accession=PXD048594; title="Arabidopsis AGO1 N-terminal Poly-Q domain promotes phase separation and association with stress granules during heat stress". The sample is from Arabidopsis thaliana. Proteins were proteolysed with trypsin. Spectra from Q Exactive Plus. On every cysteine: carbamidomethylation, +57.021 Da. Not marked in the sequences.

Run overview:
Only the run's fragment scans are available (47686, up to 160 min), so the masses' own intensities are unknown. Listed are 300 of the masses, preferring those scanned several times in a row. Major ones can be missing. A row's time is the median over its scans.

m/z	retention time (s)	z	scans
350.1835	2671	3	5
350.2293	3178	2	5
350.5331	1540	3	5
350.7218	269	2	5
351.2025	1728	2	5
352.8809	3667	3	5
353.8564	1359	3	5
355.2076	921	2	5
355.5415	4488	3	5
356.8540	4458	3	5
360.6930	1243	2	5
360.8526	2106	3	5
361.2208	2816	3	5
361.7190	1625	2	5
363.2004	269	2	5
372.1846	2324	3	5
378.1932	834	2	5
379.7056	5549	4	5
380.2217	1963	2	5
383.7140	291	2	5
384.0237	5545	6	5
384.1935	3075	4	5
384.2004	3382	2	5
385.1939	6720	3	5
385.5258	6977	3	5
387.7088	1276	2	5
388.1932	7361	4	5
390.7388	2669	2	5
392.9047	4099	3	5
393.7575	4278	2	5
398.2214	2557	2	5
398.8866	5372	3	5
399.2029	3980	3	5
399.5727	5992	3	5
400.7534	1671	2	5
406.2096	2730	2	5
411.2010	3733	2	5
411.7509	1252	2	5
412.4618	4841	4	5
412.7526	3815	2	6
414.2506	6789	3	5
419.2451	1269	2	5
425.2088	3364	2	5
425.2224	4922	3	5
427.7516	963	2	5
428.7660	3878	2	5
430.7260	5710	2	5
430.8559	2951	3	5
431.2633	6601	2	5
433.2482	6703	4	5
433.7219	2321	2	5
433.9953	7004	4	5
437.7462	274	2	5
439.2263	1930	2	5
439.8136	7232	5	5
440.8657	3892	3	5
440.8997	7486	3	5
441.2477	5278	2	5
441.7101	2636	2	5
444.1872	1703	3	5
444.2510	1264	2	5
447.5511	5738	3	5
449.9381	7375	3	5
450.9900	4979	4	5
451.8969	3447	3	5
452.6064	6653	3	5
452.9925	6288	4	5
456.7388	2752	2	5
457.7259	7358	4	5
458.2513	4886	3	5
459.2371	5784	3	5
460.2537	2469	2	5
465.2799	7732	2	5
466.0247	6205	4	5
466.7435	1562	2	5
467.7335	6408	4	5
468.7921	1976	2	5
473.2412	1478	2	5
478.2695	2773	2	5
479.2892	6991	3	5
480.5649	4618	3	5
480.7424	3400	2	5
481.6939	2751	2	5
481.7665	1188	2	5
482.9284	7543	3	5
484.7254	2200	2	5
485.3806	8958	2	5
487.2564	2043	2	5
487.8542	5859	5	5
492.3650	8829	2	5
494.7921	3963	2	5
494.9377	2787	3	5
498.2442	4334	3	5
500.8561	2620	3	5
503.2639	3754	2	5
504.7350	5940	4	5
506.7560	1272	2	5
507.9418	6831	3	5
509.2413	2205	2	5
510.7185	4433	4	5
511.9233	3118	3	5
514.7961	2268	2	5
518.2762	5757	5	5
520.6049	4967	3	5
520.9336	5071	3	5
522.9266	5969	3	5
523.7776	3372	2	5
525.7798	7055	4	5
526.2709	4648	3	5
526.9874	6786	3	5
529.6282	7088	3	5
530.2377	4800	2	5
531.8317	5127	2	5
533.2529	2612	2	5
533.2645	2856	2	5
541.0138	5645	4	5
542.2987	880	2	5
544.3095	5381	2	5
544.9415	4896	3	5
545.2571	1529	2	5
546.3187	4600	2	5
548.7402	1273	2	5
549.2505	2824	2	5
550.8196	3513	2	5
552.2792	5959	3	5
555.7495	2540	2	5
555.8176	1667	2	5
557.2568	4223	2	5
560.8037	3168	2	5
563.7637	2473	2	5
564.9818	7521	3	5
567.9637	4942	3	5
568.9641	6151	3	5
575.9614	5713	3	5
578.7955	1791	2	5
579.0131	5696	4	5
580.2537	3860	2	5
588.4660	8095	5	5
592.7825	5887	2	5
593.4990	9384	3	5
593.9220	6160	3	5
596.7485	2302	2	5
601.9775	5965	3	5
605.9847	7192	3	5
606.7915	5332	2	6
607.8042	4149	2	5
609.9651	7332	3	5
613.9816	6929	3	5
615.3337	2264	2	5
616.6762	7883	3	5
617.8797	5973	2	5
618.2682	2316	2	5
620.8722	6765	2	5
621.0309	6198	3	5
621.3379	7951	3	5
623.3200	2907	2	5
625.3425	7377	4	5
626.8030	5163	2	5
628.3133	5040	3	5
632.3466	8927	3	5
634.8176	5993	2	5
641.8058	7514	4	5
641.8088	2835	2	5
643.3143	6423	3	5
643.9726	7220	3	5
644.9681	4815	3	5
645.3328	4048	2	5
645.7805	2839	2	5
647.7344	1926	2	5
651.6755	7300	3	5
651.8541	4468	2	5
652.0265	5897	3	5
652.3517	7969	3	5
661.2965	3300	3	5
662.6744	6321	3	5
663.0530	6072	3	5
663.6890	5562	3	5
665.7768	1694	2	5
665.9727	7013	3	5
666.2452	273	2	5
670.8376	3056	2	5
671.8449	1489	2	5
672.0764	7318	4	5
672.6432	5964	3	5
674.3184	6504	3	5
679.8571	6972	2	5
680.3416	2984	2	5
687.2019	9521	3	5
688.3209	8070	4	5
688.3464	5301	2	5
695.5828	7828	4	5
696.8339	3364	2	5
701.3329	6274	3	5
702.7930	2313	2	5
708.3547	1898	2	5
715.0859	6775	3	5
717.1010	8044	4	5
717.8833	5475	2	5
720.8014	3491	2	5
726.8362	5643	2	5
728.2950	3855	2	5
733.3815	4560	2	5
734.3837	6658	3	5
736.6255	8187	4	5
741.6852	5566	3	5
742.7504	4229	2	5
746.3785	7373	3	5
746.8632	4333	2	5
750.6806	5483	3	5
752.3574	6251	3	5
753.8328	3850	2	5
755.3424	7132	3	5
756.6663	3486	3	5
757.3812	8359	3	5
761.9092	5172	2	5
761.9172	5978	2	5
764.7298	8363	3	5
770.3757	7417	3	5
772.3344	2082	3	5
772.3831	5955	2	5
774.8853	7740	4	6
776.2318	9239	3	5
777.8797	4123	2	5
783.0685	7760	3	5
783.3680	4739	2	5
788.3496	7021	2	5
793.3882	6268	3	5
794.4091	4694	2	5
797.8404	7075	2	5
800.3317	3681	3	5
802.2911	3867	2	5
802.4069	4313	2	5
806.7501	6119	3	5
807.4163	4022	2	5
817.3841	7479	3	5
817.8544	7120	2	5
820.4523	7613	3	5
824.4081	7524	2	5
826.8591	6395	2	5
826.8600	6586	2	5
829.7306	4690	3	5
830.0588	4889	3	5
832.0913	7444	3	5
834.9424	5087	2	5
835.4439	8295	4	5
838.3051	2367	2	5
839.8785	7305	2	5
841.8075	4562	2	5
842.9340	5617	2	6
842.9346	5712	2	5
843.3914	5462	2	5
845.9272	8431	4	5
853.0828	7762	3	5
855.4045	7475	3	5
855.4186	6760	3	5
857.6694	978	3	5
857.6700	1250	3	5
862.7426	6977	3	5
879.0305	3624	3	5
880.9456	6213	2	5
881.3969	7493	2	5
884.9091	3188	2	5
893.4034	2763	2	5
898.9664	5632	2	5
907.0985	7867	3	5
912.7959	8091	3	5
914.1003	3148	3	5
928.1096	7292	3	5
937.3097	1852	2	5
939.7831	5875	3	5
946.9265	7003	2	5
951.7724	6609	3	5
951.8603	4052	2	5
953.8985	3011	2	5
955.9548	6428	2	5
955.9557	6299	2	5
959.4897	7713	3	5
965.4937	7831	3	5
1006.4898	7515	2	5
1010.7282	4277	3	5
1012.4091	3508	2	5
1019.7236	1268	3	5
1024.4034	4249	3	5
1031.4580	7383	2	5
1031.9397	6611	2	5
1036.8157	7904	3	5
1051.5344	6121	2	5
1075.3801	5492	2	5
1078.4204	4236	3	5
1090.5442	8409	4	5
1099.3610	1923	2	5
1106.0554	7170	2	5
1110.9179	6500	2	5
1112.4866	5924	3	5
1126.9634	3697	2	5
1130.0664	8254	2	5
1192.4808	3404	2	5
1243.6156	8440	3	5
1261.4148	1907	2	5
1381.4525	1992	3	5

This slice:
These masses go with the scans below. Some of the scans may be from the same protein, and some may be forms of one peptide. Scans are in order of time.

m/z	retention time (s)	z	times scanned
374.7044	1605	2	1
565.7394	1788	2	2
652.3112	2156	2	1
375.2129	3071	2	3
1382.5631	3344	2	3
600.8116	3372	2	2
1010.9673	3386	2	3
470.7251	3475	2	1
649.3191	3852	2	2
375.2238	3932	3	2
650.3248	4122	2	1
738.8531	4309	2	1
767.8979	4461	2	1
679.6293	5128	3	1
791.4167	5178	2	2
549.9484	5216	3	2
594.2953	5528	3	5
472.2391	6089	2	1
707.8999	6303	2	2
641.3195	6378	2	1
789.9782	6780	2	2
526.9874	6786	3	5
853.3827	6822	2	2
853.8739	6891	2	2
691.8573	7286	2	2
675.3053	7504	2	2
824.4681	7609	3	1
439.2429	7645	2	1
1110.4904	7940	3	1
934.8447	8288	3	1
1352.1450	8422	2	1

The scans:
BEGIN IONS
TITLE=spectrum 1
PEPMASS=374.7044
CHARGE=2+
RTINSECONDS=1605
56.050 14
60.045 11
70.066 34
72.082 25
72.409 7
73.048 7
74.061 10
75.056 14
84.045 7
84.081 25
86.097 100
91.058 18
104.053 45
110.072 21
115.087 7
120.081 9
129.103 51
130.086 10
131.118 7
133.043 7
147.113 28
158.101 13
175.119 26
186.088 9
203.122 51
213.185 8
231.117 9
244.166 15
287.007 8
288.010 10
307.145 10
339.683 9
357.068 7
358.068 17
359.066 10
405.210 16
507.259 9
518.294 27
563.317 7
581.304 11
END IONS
Putative peptide: MVIGNSK [highly likely, 95%]
Protein: Formate--tetrahydrofolate ligase (THFS, Q9SPK5)
Identified fragments:
mz,ion
86.097,imm(L/I)
129.103,y1-H2O
203.122,a2
104.053,imm(M)
147.113,y1
518.294,y5
84.081,imm(K-NH3)
72.082,imm(V)
405.210,y4
60.045,imm(S)
130.086,y1-NH3
231.117,b2

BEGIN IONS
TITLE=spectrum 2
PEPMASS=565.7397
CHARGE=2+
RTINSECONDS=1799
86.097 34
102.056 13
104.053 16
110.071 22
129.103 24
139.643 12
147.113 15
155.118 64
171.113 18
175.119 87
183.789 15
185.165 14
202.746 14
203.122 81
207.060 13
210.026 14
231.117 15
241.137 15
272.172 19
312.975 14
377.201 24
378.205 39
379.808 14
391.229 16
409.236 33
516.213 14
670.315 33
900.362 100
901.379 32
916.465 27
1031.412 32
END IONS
Putative peptide: VMDDTCPHR [almost certain, 99%]
Protein: Protochlorophyllide-dependent translocon component 52, chloroplastic (PTC52, Q8W496)
Identified fragments:
mz,ion
900.362,y7
175.119,y1
203.122,a2
670.315,y5
409.236,y3
1031.412,y8
110.071,imm(H)
104.053,imm(M)
231.117,b2
516.213,y8 2+

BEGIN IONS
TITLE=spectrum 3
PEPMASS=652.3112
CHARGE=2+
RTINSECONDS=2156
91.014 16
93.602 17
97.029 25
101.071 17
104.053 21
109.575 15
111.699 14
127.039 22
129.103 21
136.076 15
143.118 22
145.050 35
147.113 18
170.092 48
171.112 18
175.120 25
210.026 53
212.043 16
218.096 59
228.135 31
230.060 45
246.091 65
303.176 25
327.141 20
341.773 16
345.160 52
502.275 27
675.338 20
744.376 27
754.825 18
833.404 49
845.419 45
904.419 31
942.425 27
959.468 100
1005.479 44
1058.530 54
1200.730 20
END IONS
Putative peptide: NMVNTNQAQQR [almost certain, 99%]
Protein: Cryptochrome-1 (CRY1, Q43125)
Identified fragments:
mz,ion
959.468,y8
246.091,b2
218.096,a2
1058.530,y9
345.160,b3
845.419,y7
744.376,y6
502.275,y4
303.176,y2
175.120,y1
104.053,imm(M)
101.071,imm(Q)

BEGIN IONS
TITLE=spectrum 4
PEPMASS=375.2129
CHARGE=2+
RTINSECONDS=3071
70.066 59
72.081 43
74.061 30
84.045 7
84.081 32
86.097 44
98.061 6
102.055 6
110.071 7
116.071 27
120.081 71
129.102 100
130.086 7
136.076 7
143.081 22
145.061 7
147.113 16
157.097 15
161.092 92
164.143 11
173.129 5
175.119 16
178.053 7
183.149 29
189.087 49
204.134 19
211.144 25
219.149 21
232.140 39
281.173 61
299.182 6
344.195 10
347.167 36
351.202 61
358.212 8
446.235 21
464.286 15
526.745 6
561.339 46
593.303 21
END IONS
Putative peptide: TSPIFGK [almost certain, 99%]
Protein: Jacalin-related lectin 4 (JAL4, Q9LQ31)
Identified fragments:
mz,ion
129.102,y1-H2O
161.092,a2
120.081,imm(F)
351.202,y3
281.173,y5 2+
70.066,imm(P)
189.087,b2
561.339,y5
86.097,imm(L/I)
84.081,imm(K-NH3)
74.061,a1
183.149,internal PI-CO
211.144,internal PI
204.134,y2
147.113,y1
464.286,y4
358.212,internal PIF
130.086,y1-NH3

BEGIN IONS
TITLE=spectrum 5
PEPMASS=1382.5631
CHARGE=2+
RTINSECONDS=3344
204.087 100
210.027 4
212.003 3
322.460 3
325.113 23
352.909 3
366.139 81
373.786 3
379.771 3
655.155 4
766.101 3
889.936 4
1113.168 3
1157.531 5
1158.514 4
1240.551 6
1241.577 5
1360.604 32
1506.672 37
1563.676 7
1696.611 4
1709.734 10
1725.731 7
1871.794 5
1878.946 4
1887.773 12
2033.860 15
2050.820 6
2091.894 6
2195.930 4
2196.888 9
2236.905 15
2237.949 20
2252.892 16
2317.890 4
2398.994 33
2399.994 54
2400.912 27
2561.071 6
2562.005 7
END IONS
Putative peptide: no confident match

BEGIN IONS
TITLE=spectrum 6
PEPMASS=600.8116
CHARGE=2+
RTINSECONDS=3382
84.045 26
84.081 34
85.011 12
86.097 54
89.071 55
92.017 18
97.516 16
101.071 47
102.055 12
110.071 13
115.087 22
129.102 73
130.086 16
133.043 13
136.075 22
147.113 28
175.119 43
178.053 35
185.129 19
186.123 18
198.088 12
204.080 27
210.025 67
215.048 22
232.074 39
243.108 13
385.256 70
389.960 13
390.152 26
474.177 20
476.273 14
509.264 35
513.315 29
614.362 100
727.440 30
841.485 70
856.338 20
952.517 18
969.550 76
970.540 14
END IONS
Putative peptide: ACQNITQPLR [almost certain, 99%]
Protein: Formate--tetrahydrofolate ligase (THFS, Q9SPK5)
Identified fragments:
mz,ion
614.362,y5
969.550,y8
385.256,y3
841.485,y7
86.097,imm(L/I)
101.071,imm(Q)
175.119,y1
232.074,b2
727.440,y6
513.315,y4
204.080,a2
84.045,imm(Q-NH3)
474.177,b4
952.517,y8-NH3
476.273,y8-H2O 2+
133.043,imm(C(cam))
243.108,internal QN

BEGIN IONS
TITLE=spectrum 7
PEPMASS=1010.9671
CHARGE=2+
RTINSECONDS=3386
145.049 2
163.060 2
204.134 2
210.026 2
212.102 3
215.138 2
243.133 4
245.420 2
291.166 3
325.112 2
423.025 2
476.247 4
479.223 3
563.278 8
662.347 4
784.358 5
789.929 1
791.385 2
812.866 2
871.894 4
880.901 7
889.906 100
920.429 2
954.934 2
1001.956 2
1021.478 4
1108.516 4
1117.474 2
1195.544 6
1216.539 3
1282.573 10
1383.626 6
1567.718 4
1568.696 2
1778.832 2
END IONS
Putative peptide: LEPGGPSTSSSTEEVSGQSGK [almost certain, 99%]
Protein: MACPF domain-containing protein CAD1 (CAD1, Q9C7N2)
Identified fragments:
mz,ion
889.906,y19 2+
1282.573,y13
563.278,y6
880.901,y19-H2O 2+
1195.544,y12
1383.626,y14
784.358,y16 2+
1108.516,y11
1567.718,y16
662.347,y7
476.247,y5
243.133,b2
1021.478,y10
212.102,internal PGG
291.166,y3
1001.956,prec-H2O 2+
204.134,y2
920.429,y9
791.385,y8
215.138,a2
812.866,y17 2+

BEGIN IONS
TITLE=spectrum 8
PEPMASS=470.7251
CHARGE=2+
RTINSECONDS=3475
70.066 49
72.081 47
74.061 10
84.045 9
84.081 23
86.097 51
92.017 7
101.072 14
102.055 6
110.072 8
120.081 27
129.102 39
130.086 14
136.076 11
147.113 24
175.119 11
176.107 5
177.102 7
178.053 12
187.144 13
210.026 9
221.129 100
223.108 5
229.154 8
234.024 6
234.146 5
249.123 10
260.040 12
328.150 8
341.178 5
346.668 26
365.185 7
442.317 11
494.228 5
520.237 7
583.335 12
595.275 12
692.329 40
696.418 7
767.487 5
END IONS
Putative peptide: TFPTEMSK [almost certain, 99%]
Protein: Beta-glucosidase 26, peroxisomal (BGLU26, O64883)
Identified fragments:
mz,ion
221.129,a2
70.066,imm(P)
692.329,y6
129.102,y1-H2O
120.081,imm(F)
346.668,y6 2+
147.113,y1
84.081,imm(K-NH3)
130.086,y1-NH3
595.275,y5
249.123,b2
74.061,a1
84.045,imm(E-H2O)
328.150,internal PTE
365.185,y3
102.055,imm(E)
494.228,y4
234.146,y2

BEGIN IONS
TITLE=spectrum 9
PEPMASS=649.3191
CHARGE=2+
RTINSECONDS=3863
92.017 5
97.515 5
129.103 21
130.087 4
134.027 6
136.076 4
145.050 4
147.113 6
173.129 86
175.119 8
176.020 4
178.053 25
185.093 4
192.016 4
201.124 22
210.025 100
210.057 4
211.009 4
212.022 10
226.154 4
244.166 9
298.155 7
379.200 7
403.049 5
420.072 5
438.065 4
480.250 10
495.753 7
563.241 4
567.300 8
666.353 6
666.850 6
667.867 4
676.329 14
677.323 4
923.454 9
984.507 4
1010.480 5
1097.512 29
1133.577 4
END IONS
Putative peptide: SISSSENITTMK [almost certain, 99%]
Protein: 3-ketoacyl-CoA synthase 10 (FDH, Q570B4)
Identified fragments:
mz,ion
173.129,a2
1097.512,y10
201.124,b2
129.103,y1-H2O
480.250,y4
923.454,y8
379.200,y3
147.113,y1
1010.480,y9
130.087,y1-NH3

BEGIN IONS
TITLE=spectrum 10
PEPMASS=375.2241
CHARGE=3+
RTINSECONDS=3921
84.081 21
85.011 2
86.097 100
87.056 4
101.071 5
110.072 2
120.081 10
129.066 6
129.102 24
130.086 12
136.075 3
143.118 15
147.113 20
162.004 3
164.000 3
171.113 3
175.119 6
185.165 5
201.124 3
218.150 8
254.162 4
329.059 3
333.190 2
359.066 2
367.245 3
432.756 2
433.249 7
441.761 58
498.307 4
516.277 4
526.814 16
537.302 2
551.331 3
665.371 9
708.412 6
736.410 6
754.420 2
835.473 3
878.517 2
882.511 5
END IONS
Putative peptide: AGIPRLPSNAK [almost certain, 99%]
Protein: Calcium sensing receptor, chloroplastic (CAS, Q9FN48)
Identified fragments:
mz,ion
86.097,imm(L/I)
441.761,y8 2+
129.102,y1-H2O
84.081,imm(K-NH3)
147.113,y1
526.814,y10 2+
143.118,internal GI-CO
130.086,y1-NH3
665.371,internal PRLPSN
218.150,y2
433.249,y8-NH3 2+
129.066,b2
101.071,a2
882.511,y8
254.162,internal PR
498.307,y9 2+
516.277,y5
87.056,imm(N)
367.245,internal IPR
551.331,internal PRLPS
201.124,y2-NH3
171.113,internal GI
432.756,y8-H2O 2+

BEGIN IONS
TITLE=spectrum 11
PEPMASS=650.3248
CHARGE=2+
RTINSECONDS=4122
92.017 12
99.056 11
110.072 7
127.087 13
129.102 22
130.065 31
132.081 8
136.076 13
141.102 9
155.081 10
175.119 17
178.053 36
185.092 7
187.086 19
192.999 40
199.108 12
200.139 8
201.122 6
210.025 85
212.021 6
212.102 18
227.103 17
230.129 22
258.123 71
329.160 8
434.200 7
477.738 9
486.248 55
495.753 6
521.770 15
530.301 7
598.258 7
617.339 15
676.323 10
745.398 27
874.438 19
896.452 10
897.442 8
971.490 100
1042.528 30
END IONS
Putative peptide: AWAPEQSNLQR [almost certain, 99%]
Protein: MACPF domain-containing protein CAD1 (CAD1, Q9C7N2)
Identified fragments:
mz,ion
971.490,y8
258.123,b2
486.248,y8 2+
1042.528,y9
745.398,y6
230.129,a2
874.438,y7
227.103,internal PE
175.119,y1
617.339,y5
521.770,y9 2+
199.108,internal PE-CO
477.738,y8-NH3 2+
329.160,b3
530.301,y4

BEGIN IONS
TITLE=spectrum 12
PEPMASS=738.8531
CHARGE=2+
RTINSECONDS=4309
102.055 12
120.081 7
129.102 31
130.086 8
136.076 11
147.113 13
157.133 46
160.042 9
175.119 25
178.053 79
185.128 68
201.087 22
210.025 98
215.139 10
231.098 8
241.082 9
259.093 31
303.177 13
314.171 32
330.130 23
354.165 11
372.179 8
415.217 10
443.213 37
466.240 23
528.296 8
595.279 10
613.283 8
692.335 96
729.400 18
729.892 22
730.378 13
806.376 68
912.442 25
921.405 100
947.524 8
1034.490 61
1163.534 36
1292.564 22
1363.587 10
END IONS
Putative peptide: LAEEIDNPEYQR [almost certain, 99%]
Protein: O-fucosyltransferase 1 (OFUT1, Q8W486)
Identified fragments:
mz,ion
921.405,y7
692.335,y5
185.128,b2
806.376,y6
1034.490,y8
157.133,a2
443.213,b4
1163.534,y9
314.171,b3
259.093,internal EE
175.119,y1
466.240,y3
330.130,internal AEE
201.087,internal AE
1292.564,y10
303.177,y2
102.055,imm(E)
136.076,imm(Y)
354.165,internal EEI-H2O
415.217,a4
595.279,y4
241.082,internal EE-H2O
231.098,internal EE-CO
372.179,internal EEI

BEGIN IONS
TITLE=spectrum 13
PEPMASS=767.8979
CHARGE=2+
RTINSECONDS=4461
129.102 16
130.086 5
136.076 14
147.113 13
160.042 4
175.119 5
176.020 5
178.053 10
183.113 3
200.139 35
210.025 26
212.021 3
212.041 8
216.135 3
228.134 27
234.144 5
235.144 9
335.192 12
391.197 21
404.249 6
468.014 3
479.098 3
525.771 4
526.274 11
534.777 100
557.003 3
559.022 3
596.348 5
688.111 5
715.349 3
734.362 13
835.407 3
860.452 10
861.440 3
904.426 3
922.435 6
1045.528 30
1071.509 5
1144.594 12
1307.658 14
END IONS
Putative peptide: NIYVGQGENGVSAVK [highly likely, 90%]
Protein: Jacalin-related lectin 4 (JAL4, Q9LQ31)
Identified fragments:
mz,ion
200.139,a2
1045.528,y11
228.134,b2
391.197,b3
129.102,y1-H2O
136.076,imm(Y)
1307.658,y13
147.113,y1
1144.594,y12
860.452,y9
404.249,y4
130.086,y1-NH3

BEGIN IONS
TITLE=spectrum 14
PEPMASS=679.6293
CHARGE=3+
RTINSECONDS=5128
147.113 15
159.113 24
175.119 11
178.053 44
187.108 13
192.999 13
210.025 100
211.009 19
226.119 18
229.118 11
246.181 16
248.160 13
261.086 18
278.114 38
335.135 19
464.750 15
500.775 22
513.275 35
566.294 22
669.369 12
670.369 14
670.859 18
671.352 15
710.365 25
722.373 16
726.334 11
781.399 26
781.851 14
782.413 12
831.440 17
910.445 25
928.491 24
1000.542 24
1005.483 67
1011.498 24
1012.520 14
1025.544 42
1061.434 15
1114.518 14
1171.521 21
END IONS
Putative peptide: GGN(deam)GGNQWDDLADHDHVTK [about even, 50%]; GGNGGN(deam)QWDDLADHDHVTK [less likely, 10%]
Protein: Jacalin-related lectin 4 (JAL4, Q9LQ31), if the peptide is right
Identified fragments under the best match:
mz,ion
147.113,y1
781.851,y13-NH3 2+
248.160,y2
726.334,y12 2+

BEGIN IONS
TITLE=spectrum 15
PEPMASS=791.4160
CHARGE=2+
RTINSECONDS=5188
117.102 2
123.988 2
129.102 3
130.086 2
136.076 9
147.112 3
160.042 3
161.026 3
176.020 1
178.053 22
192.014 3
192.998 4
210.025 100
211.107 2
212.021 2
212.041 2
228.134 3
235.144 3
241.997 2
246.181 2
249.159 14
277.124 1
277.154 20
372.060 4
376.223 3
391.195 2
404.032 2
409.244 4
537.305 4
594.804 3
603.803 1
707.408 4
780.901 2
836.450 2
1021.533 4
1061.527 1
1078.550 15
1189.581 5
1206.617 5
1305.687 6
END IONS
Putative peptide: IYVQGGQEGIQYVK [almost certain, 99%]
Protein: Jacalin-related lectin 4 (JAL4, Q9LQ31)
Identified fragments:
mz,ion
277.154,b2
1078.550,y10
249.159,a2
136.076,imm(Y)
1305.687,y12
1189.581,y11-NH3
1206.617,y11
1021.533,y9
707.408,y6
537.305,y4
409.244,y3
594.804,y11-H2O 2+
147.112,y1
129.102,y1-H2O
376.223,b3
836.450,y7
246.181,y2
391.195,internal YVQ
130.086,y1-NH3
1061.527,y10-NH3
603.803,y11 2+

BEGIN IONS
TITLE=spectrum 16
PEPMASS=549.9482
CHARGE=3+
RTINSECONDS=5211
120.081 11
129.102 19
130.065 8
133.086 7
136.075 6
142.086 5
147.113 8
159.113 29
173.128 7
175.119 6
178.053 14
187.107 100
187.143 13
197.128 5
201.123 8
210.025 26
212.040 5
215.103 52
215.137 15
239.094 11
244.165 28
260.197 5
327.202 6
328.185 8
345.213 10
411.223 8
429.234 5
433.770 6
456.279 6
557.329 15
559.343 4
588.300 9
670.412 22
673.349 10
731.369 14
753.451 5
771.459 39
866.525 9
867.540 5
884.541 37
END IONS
Putative peptide: SVGDRLPSFTPEQSK [about even, 60%]
Protein: Beta-glucosidase 26, peroxisomal (BGLU26, O64883), if the peptide is right
Identified fragments:
mz,ion
187.107,b2
159.113,a2
129.102,y1-H2O
731.369,y13 2+
120.081,imm(F)
588.300,y5
147.113,y1

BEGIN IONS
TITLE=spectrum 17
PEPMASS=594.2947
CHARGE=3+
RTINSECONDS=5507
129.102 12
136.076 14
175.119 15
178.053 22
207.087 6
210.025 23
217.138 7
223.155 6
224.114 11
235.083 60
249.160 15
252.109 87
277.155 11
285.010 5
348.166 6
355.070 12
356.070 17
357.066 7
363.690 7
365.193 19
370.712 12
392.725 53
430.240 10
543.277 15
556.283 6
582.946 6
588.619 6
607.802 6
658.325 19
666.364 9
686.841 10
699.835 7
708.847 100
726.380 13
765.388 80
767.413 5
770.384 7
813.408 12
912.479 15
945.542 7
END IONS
Putative peptide: NHITTEWDTPRPSAR [almost certain, 99%]
Protein: Glycolate oxidase 1 (GLO1, Q9LRR9)
Identified fragments:
mz,ion
708.847,y12 2+
252.109,b2
765.388,y13 2+
235.083,b2-NH3
392.725,y7 2+
365.193,b3
658.325,y11 2+
543.277,y9 2+
175.119,y1
224.114,a2
430.240,y4
666.364,y6-NH3
699.835,y12-H2O 2+
588.619,prec-NH3 3+
607.802,y10 2+
556.283,y14 3+
348.166,b3-NH3
767.413,y7-NH3

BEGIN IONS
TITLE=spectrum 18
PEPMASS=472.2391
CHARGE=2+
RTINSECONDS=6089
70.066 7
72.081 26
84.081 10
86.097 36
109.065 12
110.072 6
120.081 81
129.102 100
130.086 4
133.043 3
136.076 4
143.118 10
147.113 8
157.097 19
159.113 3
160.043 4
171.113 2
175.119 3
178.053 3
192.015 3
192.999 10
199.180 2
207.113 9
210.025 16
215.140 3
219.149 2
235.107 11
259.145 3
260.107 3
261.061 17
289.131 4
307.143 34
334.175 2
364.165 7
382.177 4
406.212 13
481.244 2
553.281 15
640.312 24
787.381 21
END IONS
Putative peptide: GVFSFVCK [almost certain, 99%]
Protein: Large ribosomal subunit protein P3y (RPP3B, Q9LVC9)
Identified fragments:
mz,ion
129.102,a2
120.081,imm(F)
307.143,y2
72.081,imm(V)
640.312,y5
787.381,y6
157.097,b2
553.281,y4
406.212,y3
235.107,internal FS
84.081,imm(K-NH3)
207.113,internal FS-CO
147.113,y1
364.165,internal FSF-H2O
289.131,y2-H2O
130.086,y1-NH3
382.177,internal FSF
133.043,imm(C(cam))
260.107,internal VC
334.175,internal VFS
481.244,internal VFSF

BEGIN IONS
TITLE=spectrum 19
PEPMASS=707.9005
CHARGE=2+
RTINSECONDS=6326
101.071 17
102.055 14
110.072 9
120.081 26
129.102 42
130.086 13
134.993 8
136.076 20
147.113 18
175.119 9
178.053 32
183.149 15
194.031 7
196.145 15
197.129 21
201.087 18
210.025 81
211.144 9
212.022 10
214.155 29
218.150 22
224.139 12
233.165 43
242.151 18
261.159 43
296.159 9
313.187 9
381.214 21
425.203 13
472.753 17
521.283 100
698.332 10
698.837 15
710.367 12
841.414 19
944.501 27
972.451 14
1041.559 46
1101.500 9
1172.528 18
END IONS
Putative peptide: FILPPSAETLQAK [highly likely, 90%]
Protein: Jacalin-related lectin 4 (JAL4, Q9LQ31)
Identified fragments:
mz,ion
521.283,y10 2+
1041.559,y10
233.165,a2
261.159,b2
129.102,y1-H2O
944.501,y9
120.081,imm(F)
218.150,y2
147.113,y1
101.071,imm(Q)
472.753,y9 2+
102.055,imm(E)
130.086,y1-NH3
Another precursor seems to contribute: QLAEMMTEVYAK [z=2] - b2 242.151, b3 313.187, y3 381.214, y6 710.367, y7 841.414, y8 972.451, y9 1101.500, y10 1172.528

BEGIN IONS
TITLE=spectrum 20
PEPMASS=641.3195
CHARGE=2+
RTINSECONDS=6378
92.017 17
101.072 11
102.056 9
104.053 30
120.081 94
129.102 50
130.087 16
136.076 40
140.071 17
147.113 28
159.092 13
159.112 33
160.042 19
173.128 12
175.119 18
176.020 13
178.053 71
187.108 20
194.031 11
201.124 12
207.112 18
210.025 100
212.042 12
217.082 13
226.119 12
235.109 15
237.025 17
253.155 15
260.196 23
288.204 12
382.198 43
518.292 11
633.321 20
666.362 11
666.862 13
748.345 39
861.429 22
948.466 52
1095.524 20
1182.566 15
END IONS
Putative peptide: VSFSLDDTEIR [almost certain, 99%]
Protein: Jacalin-related lectin 4 (JAL4, Q9LQ31)
Identified fragments:
mz,ion
120.081,imm(F)
948.466,y8
748.345,y6
159.112,a2
861.429,y7
633.321,y5
187.108,b2
1095.524,y9
175.119,y1
1182.566,y10
288.204,y2
518.292,y4
102.056,imm(E)

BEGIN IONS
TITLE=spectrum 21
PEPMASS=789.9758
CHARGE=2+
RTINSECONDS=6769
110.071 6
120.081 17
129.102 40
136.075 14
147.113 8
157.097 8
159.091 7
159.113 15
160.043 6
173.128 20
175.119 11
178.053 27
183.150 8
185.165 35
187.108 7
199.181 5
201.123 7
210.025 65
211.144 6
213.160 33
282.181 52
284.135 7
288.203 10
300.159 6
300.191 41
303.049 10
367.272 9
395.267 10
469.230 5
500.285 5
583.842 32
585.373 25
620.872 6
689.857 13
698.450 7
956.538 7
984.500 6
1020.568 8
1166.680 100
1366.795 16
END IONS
Putative peptide: VISIPLEELPNKVK [almost certain, 99%]
Protein: Calcium sensing receptor, chloroplastic (CAS, Q9FN48)
Identified fragments:
mz,ion
1166.680,y10
282.181,b3-H2O
300.191,b3
129.102,y1-H2O
185.165,a2
213.160,b2
583.842,y10 2+
585.373,y5
173.128,internal IS-CO
1366.795,y12
395.267,b4-H2O
147.113,y1
183.150,internal IP-CO
956.538,y8
698.450,y6
201.123,internal IS
211.144,internal IP
469.230,internal PLEE

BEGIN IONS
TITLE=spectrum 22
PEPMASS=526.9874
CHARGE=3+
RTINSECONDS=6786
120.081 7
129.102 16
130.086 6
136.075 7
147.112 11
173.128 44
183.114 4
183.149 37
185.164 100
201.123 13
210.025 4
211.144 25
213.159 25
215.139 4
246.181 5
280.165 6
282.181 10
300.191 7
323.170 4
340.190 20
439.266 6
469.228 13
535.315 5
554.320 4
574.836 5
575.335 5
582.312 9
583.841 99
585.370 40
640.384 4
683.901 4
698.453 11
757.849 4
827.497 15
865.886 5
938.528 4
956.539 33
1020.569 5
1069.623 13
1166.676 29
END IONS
The same neutral mass as scan 21, in a different charge state and at about the same time. The peaks in common include that scan's b2, b3, y1, y5, y6, y8, y10 and y10 2+.
Putative peptide: VISIPLEELPNKVK [almost certain, 99%]
Protein: Calcium sensing receptor, chloroplastic (CAS, Q9FN48)
Identified fragments:
mz,ion
185.164,a2
583.841,y10 2+
173.128,internal IS-CO
585.370,y5
183.149,internal IP-CO
956.539,y8
1166.676,y10
211.144,internal IP
213.159,b2
129.102,y1-H2O
827.497,y7
201.123,internal IS
469.228,internal PLEE
1069.623,y9
698.453,y6
147.112,y1
282.181,b3-H2O
582.312,internal PLEEL
300.191,b3
439.266,internal PNKV
130.086,y1-NH3
575.335,y10-H2O 2+ isotope
246.181,y2
535.315,y9 2+
574.836,y10-H2O 2+
640.384,y11 2+
683.901,y12 2+
183.114,internal IS-H2O
938.528,y8-H2O

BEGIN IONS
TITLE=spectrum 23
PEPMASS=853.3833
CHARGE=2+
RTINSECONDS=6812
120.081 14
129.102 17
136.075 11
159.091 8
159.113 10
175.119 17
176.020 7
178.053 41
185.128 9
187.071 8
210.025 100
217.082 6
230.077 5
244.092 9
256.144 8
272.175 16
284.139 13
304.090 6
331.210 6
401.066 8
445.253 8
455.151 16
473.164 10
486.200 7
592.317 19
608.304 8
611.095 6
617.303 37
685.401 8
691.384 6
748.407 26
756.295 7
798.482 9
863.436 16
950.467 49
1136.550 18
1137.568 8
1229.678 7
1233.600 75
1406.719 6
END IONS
Putative peptide: GGEGGDPWSDGVFNGVR [almost certain, 99%]
Protein: Jacalin-related lectin 4 (JAL4, Q9LQ31)
Identified fragments:
mz,ion
1233.600,y11
950.467,y9
617.303,y11 2+
748.407,y7
592.317,y5
1136.550,y10
175.119,y1
455.151,b6-H2O
863.436,y8
120.081,imm(F)
284.139,internal PW
473.164,b6
244.092,b3
256.144,internal PW-CO
608.304,y11-H2O 2+
445.253,y4
159.091,imm(W)
187.071,internal GE
756.295,b8
486.200,internal DPWS
331.210,y3
691.384,y6
230.077,internal GGD

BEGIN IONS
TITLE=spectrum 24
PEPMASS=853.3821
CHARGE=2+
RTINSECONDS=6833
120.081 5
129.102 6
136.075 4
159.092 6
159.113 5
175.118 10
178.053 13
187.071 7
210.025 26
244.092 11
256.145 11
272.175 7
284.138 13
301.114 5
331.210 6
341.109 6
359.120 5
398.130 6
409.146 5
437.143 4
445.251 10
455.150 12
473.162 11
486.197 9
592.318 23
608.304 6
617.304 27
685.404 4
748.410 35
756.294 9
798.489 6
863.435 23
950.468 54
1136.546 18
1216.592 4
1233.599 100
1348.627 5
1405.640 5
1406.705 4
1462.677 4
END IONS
Same precursor as scan 23 and at about the same time. Recurring here: that scan's y4, y5, y7, y8, y9, y10, y11 and y11 2+.
Putative peptide: GGEGGDPWSDGVFNGVR [almost certain, 99%]
Protein: Jacalin-related lectin 4 (JAL4, Q9LQ31)
Identified fragments:
mz,ion
1233.599,y11
950.468,y9
748.410,y7
617.304,y11 2+
592.318,y5
863.435,y8
1136.546,y10
284.138,internal PW
455.150,b6-H2O
244.092,b3
473.162,b6
256.145,internal PW-CO
175.118,y1
445.251,y4
756.294,b8
486.197,internal DPWS
187.071,internal GE
608.304,y11-H2O 2+
159.092,imm(W)
331.210,y3
1348.627,y12
301.114,b4
1405.640,y13
359.120,internal EGGD
120.081,imm(F)
1462.677,y14

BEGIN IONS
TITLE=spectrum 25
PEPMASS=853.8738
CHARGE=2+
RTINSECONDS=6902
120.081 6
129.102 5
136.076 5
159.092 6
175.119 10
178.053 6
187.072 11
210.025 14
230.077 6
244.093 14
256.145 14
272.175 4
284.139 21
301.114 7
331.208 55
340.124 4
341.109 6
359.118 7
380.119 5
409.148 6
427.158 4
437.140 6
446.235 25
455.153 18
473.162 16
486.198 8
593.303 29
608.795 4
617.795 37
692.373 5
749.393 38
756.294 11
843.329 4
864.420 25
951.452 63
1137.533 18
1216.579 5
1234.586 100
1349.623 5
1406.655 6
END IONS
Against scan 23, this peptide measures about 0.98 Da heavier. The peaks in common include scan 23's b3, b6, b8, y1 and y3. Shifted by that mass: that scan's y4 to 446.235, y5 to 593.303, y6 to 692.373, y7 to 749.393, y8 to 864.420.
Putative peptide: GGEGGDPWSDGVFN(deam)GVR [almost certain, 99%]
Protein: Jacalin-related lectin 4 (JAL4, Q9LQ31)
Identified fragments:
mz,ion
1234.586,y11
951.452,y9
331.208,y3
749.393,y7
617.795,y11 2+
593.303,y5
446.235,y4
864.420,y8
284.139,internal PW
1137.533,y10
455.153,b6-H2O
473.162,b6
244.093,b3
256.145,internal PW-CO
756.294,b8
187.072,internal GE
175.119,y1
486.198,internal DPWS
301.114,b4
359.118,internal EGGD
120.081,imm(F)
159.092,imm(W)
230.077,internal GGD
1349.623,y12
692.373,y6
1216.579,y11-H2O
340.124,b5-H2O
608.795,y11-H2O 2+
843.329,b9

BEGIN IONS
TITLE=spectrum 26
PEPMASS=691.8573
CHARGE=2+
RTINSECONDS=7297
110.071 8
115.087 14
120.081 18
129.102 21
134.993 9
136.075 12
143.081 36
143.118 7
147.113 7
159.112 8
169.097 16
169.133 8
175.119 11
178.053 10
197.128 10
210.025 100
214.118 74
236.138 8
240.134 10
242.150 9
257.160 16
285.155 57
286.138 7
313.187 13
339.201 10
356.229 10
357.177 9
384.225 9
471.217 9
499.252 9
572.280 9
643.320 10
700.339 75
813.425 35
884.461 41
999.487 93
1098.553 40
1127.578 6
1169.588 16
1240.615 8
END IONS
Putative peptide: AAAAVDAIGAYFSR [almost certain, 99%]
Protein: Jacalin-related lectin 4 (JAL4, Q9LQ31)
Identified fragments:
mz,ion
999.487,y9
700.339,y6
214.118,b3
285.155,b4
884.461,y8
1098.553,y10
143.081,b2
813.425,y7
120.081,imm(F)
1169.588,y11
257.160,a4
115.087,a2
313.187,internal AAAV
136.075,imm(Y)
175.119,y1
356.229,a5
643.320,y5
499.252,b6
242.150,internal AAV
357.177,internal AAVD
572.280,y4
384.225,b5
1240.615,y12
286.138,internal AVD

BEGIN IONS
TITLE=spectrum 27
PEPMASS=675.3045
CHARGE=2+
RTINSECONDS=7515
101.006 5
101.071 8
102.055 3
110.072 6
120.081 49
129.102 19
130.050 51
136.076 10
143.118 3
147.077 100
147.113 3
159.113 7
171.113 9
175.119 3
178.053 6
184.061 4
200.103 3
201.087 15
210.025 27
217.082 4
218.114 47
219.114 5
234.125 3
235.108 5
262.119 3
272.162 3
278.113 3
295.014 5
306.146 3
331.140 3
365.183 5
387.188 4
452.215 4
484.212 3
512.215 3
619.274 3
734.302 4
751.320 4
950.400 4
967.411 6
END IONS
Putative peptide: LGTDSYNFSFAQ [almost certain, 99%]
Protein: Calcium sensing receptor, chloroplastic (CAS, Q9FN48)
Identified fragments:
mz,ion
147.077,y1
130.050,y1-NH3
120.081,imm(F)
218.114,y2
201.087,y2-NH3
136.076,imm(Y)
171.113,b2
101.071,imm(Q)
967.411,b9-H2O
365.183,y3
235.108,internal FS
219.114,internal FA
734.302,b7-NH3
217.082,internal TD
452.215,y4
387.188,b4
751.320,b7
278.113,internal YN
143.118,a2
619.274,b6-H2O
262.119,internal NF
306.146,internal SFA
272.162,b3
234.125,internal NF-CO
200.103,y2-H2O
512.215,internal SYNF

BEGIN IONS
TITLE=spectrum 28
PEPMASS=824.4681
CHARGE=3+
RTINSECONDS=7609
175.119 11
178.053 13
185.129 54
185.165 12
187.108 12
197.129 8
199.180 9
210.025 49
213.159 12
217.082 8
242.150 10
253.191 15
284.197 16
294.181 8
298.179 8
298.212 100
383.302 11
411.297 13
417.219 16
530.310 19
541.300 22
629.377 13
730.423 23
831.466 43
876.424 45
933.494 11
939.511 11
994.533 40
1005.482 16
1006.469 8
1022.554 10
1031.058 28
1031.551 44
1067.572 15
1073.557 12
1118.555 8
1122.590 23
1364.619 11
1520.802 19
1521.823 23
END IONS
Putative peptide: ALLLPVTKDPSTLQYTTVINQR [almost certain, 99%]
Protein: hypothetical protein (AT9943_LOCUS201, A0A7G2DQB0)
Identified fragments:
mz,ion
298.212,b3
185.129,b2
1031.551,y18 2+ isotope
831.466,y7
994.533,y8
1031.058,y18 2+
1122.590,y9
730.423,y6
541.300,internal PVTKD
1520.802,y13
530.310,y4
417.219,y3
411.297,b4
629.377,y5
213.159,internal VI
185.165,internal VI-CO
175.119,y1
383.302,a4
1022.554,y18-NH3 2+
242.150,internal LQ
298.179,internal PVT
197.129,internal PV
Another precursor seems to contribute: AVLMDLEPGTMDSLR [z=2] - b3 284.197, y8 876.424, y10 1118.555, y12 1364.619

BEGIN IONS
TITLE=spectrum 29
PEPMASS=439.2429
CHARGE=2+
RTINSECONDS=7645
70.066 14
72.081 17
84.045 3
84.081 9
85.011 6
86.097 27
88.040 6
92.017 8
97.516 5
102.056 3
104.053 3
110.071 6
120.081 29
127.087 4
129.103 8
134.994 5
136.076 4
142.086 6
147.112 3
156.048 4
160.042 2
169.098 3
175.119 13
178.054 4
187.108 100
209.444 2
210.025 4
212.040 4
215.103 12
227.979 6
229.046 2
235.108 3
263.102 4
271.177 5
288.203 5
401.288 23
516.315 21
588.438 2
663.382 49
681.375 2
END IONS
Putative peptide: DVFDILR [almost certain, 99%]
Protein: 4-alpha-glucanotransferase DPE2 (DPE2, Q8RXD9)
Identified fragments:
mz,ion
187.108,a2
663.382,y5
120.081,imm(F)
86.097,imm(L/I)
401.288,y3
516.315,y4
72.081,imm(V)
175.119,y1
215.103,b2
88.040,a1
271.177,y2-NH3
288.203,y2
263.102,internal FD
235.108,internal FD-CO

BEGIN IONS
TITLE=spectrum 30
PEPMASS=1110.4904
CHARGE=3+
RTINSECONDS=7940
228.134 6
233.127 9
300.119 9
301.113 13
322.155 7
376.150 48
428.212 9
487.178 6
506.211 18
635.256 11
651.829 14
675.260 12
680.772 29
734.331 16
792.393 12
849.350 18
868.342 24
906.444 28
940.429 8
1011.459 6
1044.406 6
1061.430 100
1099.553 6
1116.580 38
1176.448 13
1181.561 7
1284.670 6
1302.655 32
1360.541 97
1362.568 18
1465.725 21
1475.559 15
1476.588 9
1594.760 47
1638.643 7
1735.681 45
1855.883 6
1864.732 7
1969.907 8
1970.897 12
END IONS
Putative peptide: N(deam)GQIGIAHNPLWYEPYDPSDPDDVEGCNR [more likely than not, 80%]; NGQ(deam)IGIAHNPLWYEPYDPSDPDDVEGCNR [less likely, 10%]
Protein: Beta-glucosidase 26, peroxisomal (BGLU26, O64883)
Identified fragments under the best match:
mz,ion
1061.430,y9
1360.541,y12
376.150,internal PYD
1594.760,b14
1735.681,y15
1116.580,b11
1302.655,b12
680.772,y12 2+
906.444,b9
868.342,y15 2+
1465.725,b13
506.211,y4
849.350,y7
734.331,y6
1475.559,y13
651.829,b12 2+
301.113,b3
1176.448,y10
1970.897,b17 isotope
675.260,internal PYDPSD
792.393,b8
635.256,y5
300.119,internal DPS
1969.907,b17
1638.643,y14
1864.732,y16
1044.406,y9-NH3
1099.553,b11-NH3

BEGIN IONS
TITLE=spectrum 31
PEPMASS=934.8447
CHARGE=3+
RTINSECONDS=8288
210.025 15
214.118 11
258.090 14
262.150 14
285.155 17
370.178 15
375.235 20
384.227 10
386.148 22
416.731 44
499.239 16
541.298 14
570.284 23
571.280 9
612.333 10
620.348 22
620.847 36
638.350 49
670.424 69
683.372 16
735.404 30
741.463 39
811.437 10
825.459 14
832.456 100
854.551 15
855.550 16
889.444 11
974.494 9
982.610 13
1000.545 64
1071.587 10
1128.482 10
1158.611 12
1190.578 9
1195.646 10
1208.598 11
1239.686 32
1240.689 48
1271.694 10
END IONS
Putative peptide: AAAAVDAIGAYFSPLILSAPAPPPPPAEK [almost certain, 99%]
Protein: Jacalin-related lectin 4 (JAL4, Q9LQ31)
Identified fragments:
mz,ion
832.456,y8
1000.545,y10
638.350,y6
416.731,y8 2+
735.404,y7
570.284,b7
620.348,y6-H2O
285.155,b4
683.372,b8
262.150,y5-H2O 2+
541.298,y5
1158.611,y12
214.118,b3
1208.598,b13
1071.587,y11
384.227,b5
1271.694,y13
811.437,b10
1190.578,b13-H2O
974.494,b11

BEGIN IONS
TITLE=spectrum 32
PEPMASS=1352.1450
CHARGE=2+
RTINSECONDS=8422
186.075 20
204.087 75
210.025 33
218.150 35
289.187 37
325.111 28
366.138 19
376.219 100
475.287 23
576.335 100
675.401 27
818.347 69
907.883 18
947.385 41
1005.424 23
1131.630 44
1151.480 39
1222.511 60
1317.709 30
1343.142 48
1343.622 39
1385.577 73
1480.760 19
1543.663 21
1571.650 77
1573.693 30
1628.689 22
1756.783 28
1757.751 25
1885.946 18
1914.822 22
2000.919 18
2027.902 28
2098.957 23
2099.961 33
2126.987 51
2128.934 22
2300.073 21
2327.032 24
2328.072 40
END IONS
Putative peptide: unknown

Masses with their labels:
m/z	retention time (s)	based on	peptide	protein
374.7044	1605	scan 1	MVIGNSK	THFS
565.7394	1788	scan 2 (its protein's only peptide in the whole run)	VMDDTCPHR	PTC52 (rests on one peptide)
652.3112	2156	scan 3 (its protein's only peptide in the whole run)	NMVNTNQAQQR	CRY1 (rests on one peptide)
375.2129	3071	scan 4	TSPIFGK	JAL4
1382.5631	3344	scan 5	unlabelled	-
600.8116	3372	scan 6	ACQNITQPLR	THFS
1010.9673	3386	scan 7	LEPGGPSTSSSTEEVSGQSGK	CAD1
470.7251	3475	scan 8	TFPTEMSK	BGLU26
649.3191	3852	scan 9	SISSSENITTMK	FDH
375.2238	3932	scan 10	AGIPRLPSNAK	CAS
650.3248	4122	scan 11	AWAPEQSNLQR	CAD1
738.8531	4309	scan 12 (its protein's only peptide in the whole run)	LAEEIDNPEYQR	OFUT1 (rests on one peptide)
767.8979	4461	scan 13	NIYVGQGENGVSAVK	JAL4
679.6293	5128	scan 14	GGN(deam)GGNQWDDLADHDHVTK (only a guess)	JAL4, if the peptide is right
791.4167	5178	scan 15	IYVQGGQEGIQYVK	JAL4
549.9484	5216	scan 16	SVGDRLPSFTPEQSK (uncertain)	BGLU26, if the peptide is right
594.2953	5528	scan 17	NHITTEWDTPRPSAR	GLO1
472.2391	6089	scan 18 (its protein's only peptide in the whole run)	GVFSFVCK	RPP3B (rests on one peptide)
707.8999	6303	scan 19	FILPPSAETLQAK	JAL4
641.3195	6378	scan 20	VSFSLDDTEIR	JAL4
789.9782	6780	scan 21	VISIPLEELPNKVK	CAS
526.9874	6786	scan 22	VISIPLEELPNKVK	CAS
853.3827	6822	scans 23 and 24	GGEGGDPWSDGVFNGVR	JAL4
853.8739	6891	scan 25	GGEGGDPWSDGVFN(deam)GVR	JAL4
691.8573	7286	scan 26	AAAAVDAIGAYFSR	JAL4
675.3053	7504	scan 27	LGTDSYNFSFAQ	CAS
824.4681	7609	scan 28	ALLLPVTKDPSTLQYTTVINQR	hypothetical protein (A0A7G2DQB0)
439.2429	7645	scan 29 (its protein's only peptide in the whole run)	DVFDILR	DPE2 (rests on one peptide)
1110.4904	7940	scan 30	N(deam)GQIGIAHNPLWYEPYDPSDPDDVEGCNR (site uncertain)	BGLU26
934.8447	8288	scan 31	AAAAVDAIGAYFSPLILSAPAPPPPPAEK	JAL4
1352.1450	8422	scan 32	unlabelled	-

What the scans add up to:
- Scans 1 and 6: 2 peptides of Formate--tetrahydrofolate ligase (THFS, Q9SPK5). These scans cover residues 288-294 and 504-513 of its 634 residues.
- Scans 4, 13, 15, 19, 20, 23, 24, 25, 26 and 31: 8 peptides of Jacalin-related lectin 4 (JAL4, Q9LQ31). These scans cover residues 177-187, 253-259, 281-309, 333-346 and 581-639 of its 745 residues. Scan 14 may belong here too.
- Scans 7 and 11: 2 peptides of MACPF domain-containing protein CAD1 (CAD1, Q9C7N2). These scans cover residues 321-331 and 495-515 of its 561 residues.
- Scans 8 and 30: 2 peptides of Beta-glucosidase 26, peroxisomal (BGLU26, O64883). These scans cover residues 7-14 and 245-273 of its 560 residues. Scan 16 may belong here too.
- Scans 10, 21, 22 and 27: 3 peptides of Calcium sensing receptor, chloroplastic (CAS, Q9FN48). These scans cover residues 249-259, 262-275 and 348-359 of its 387 residues.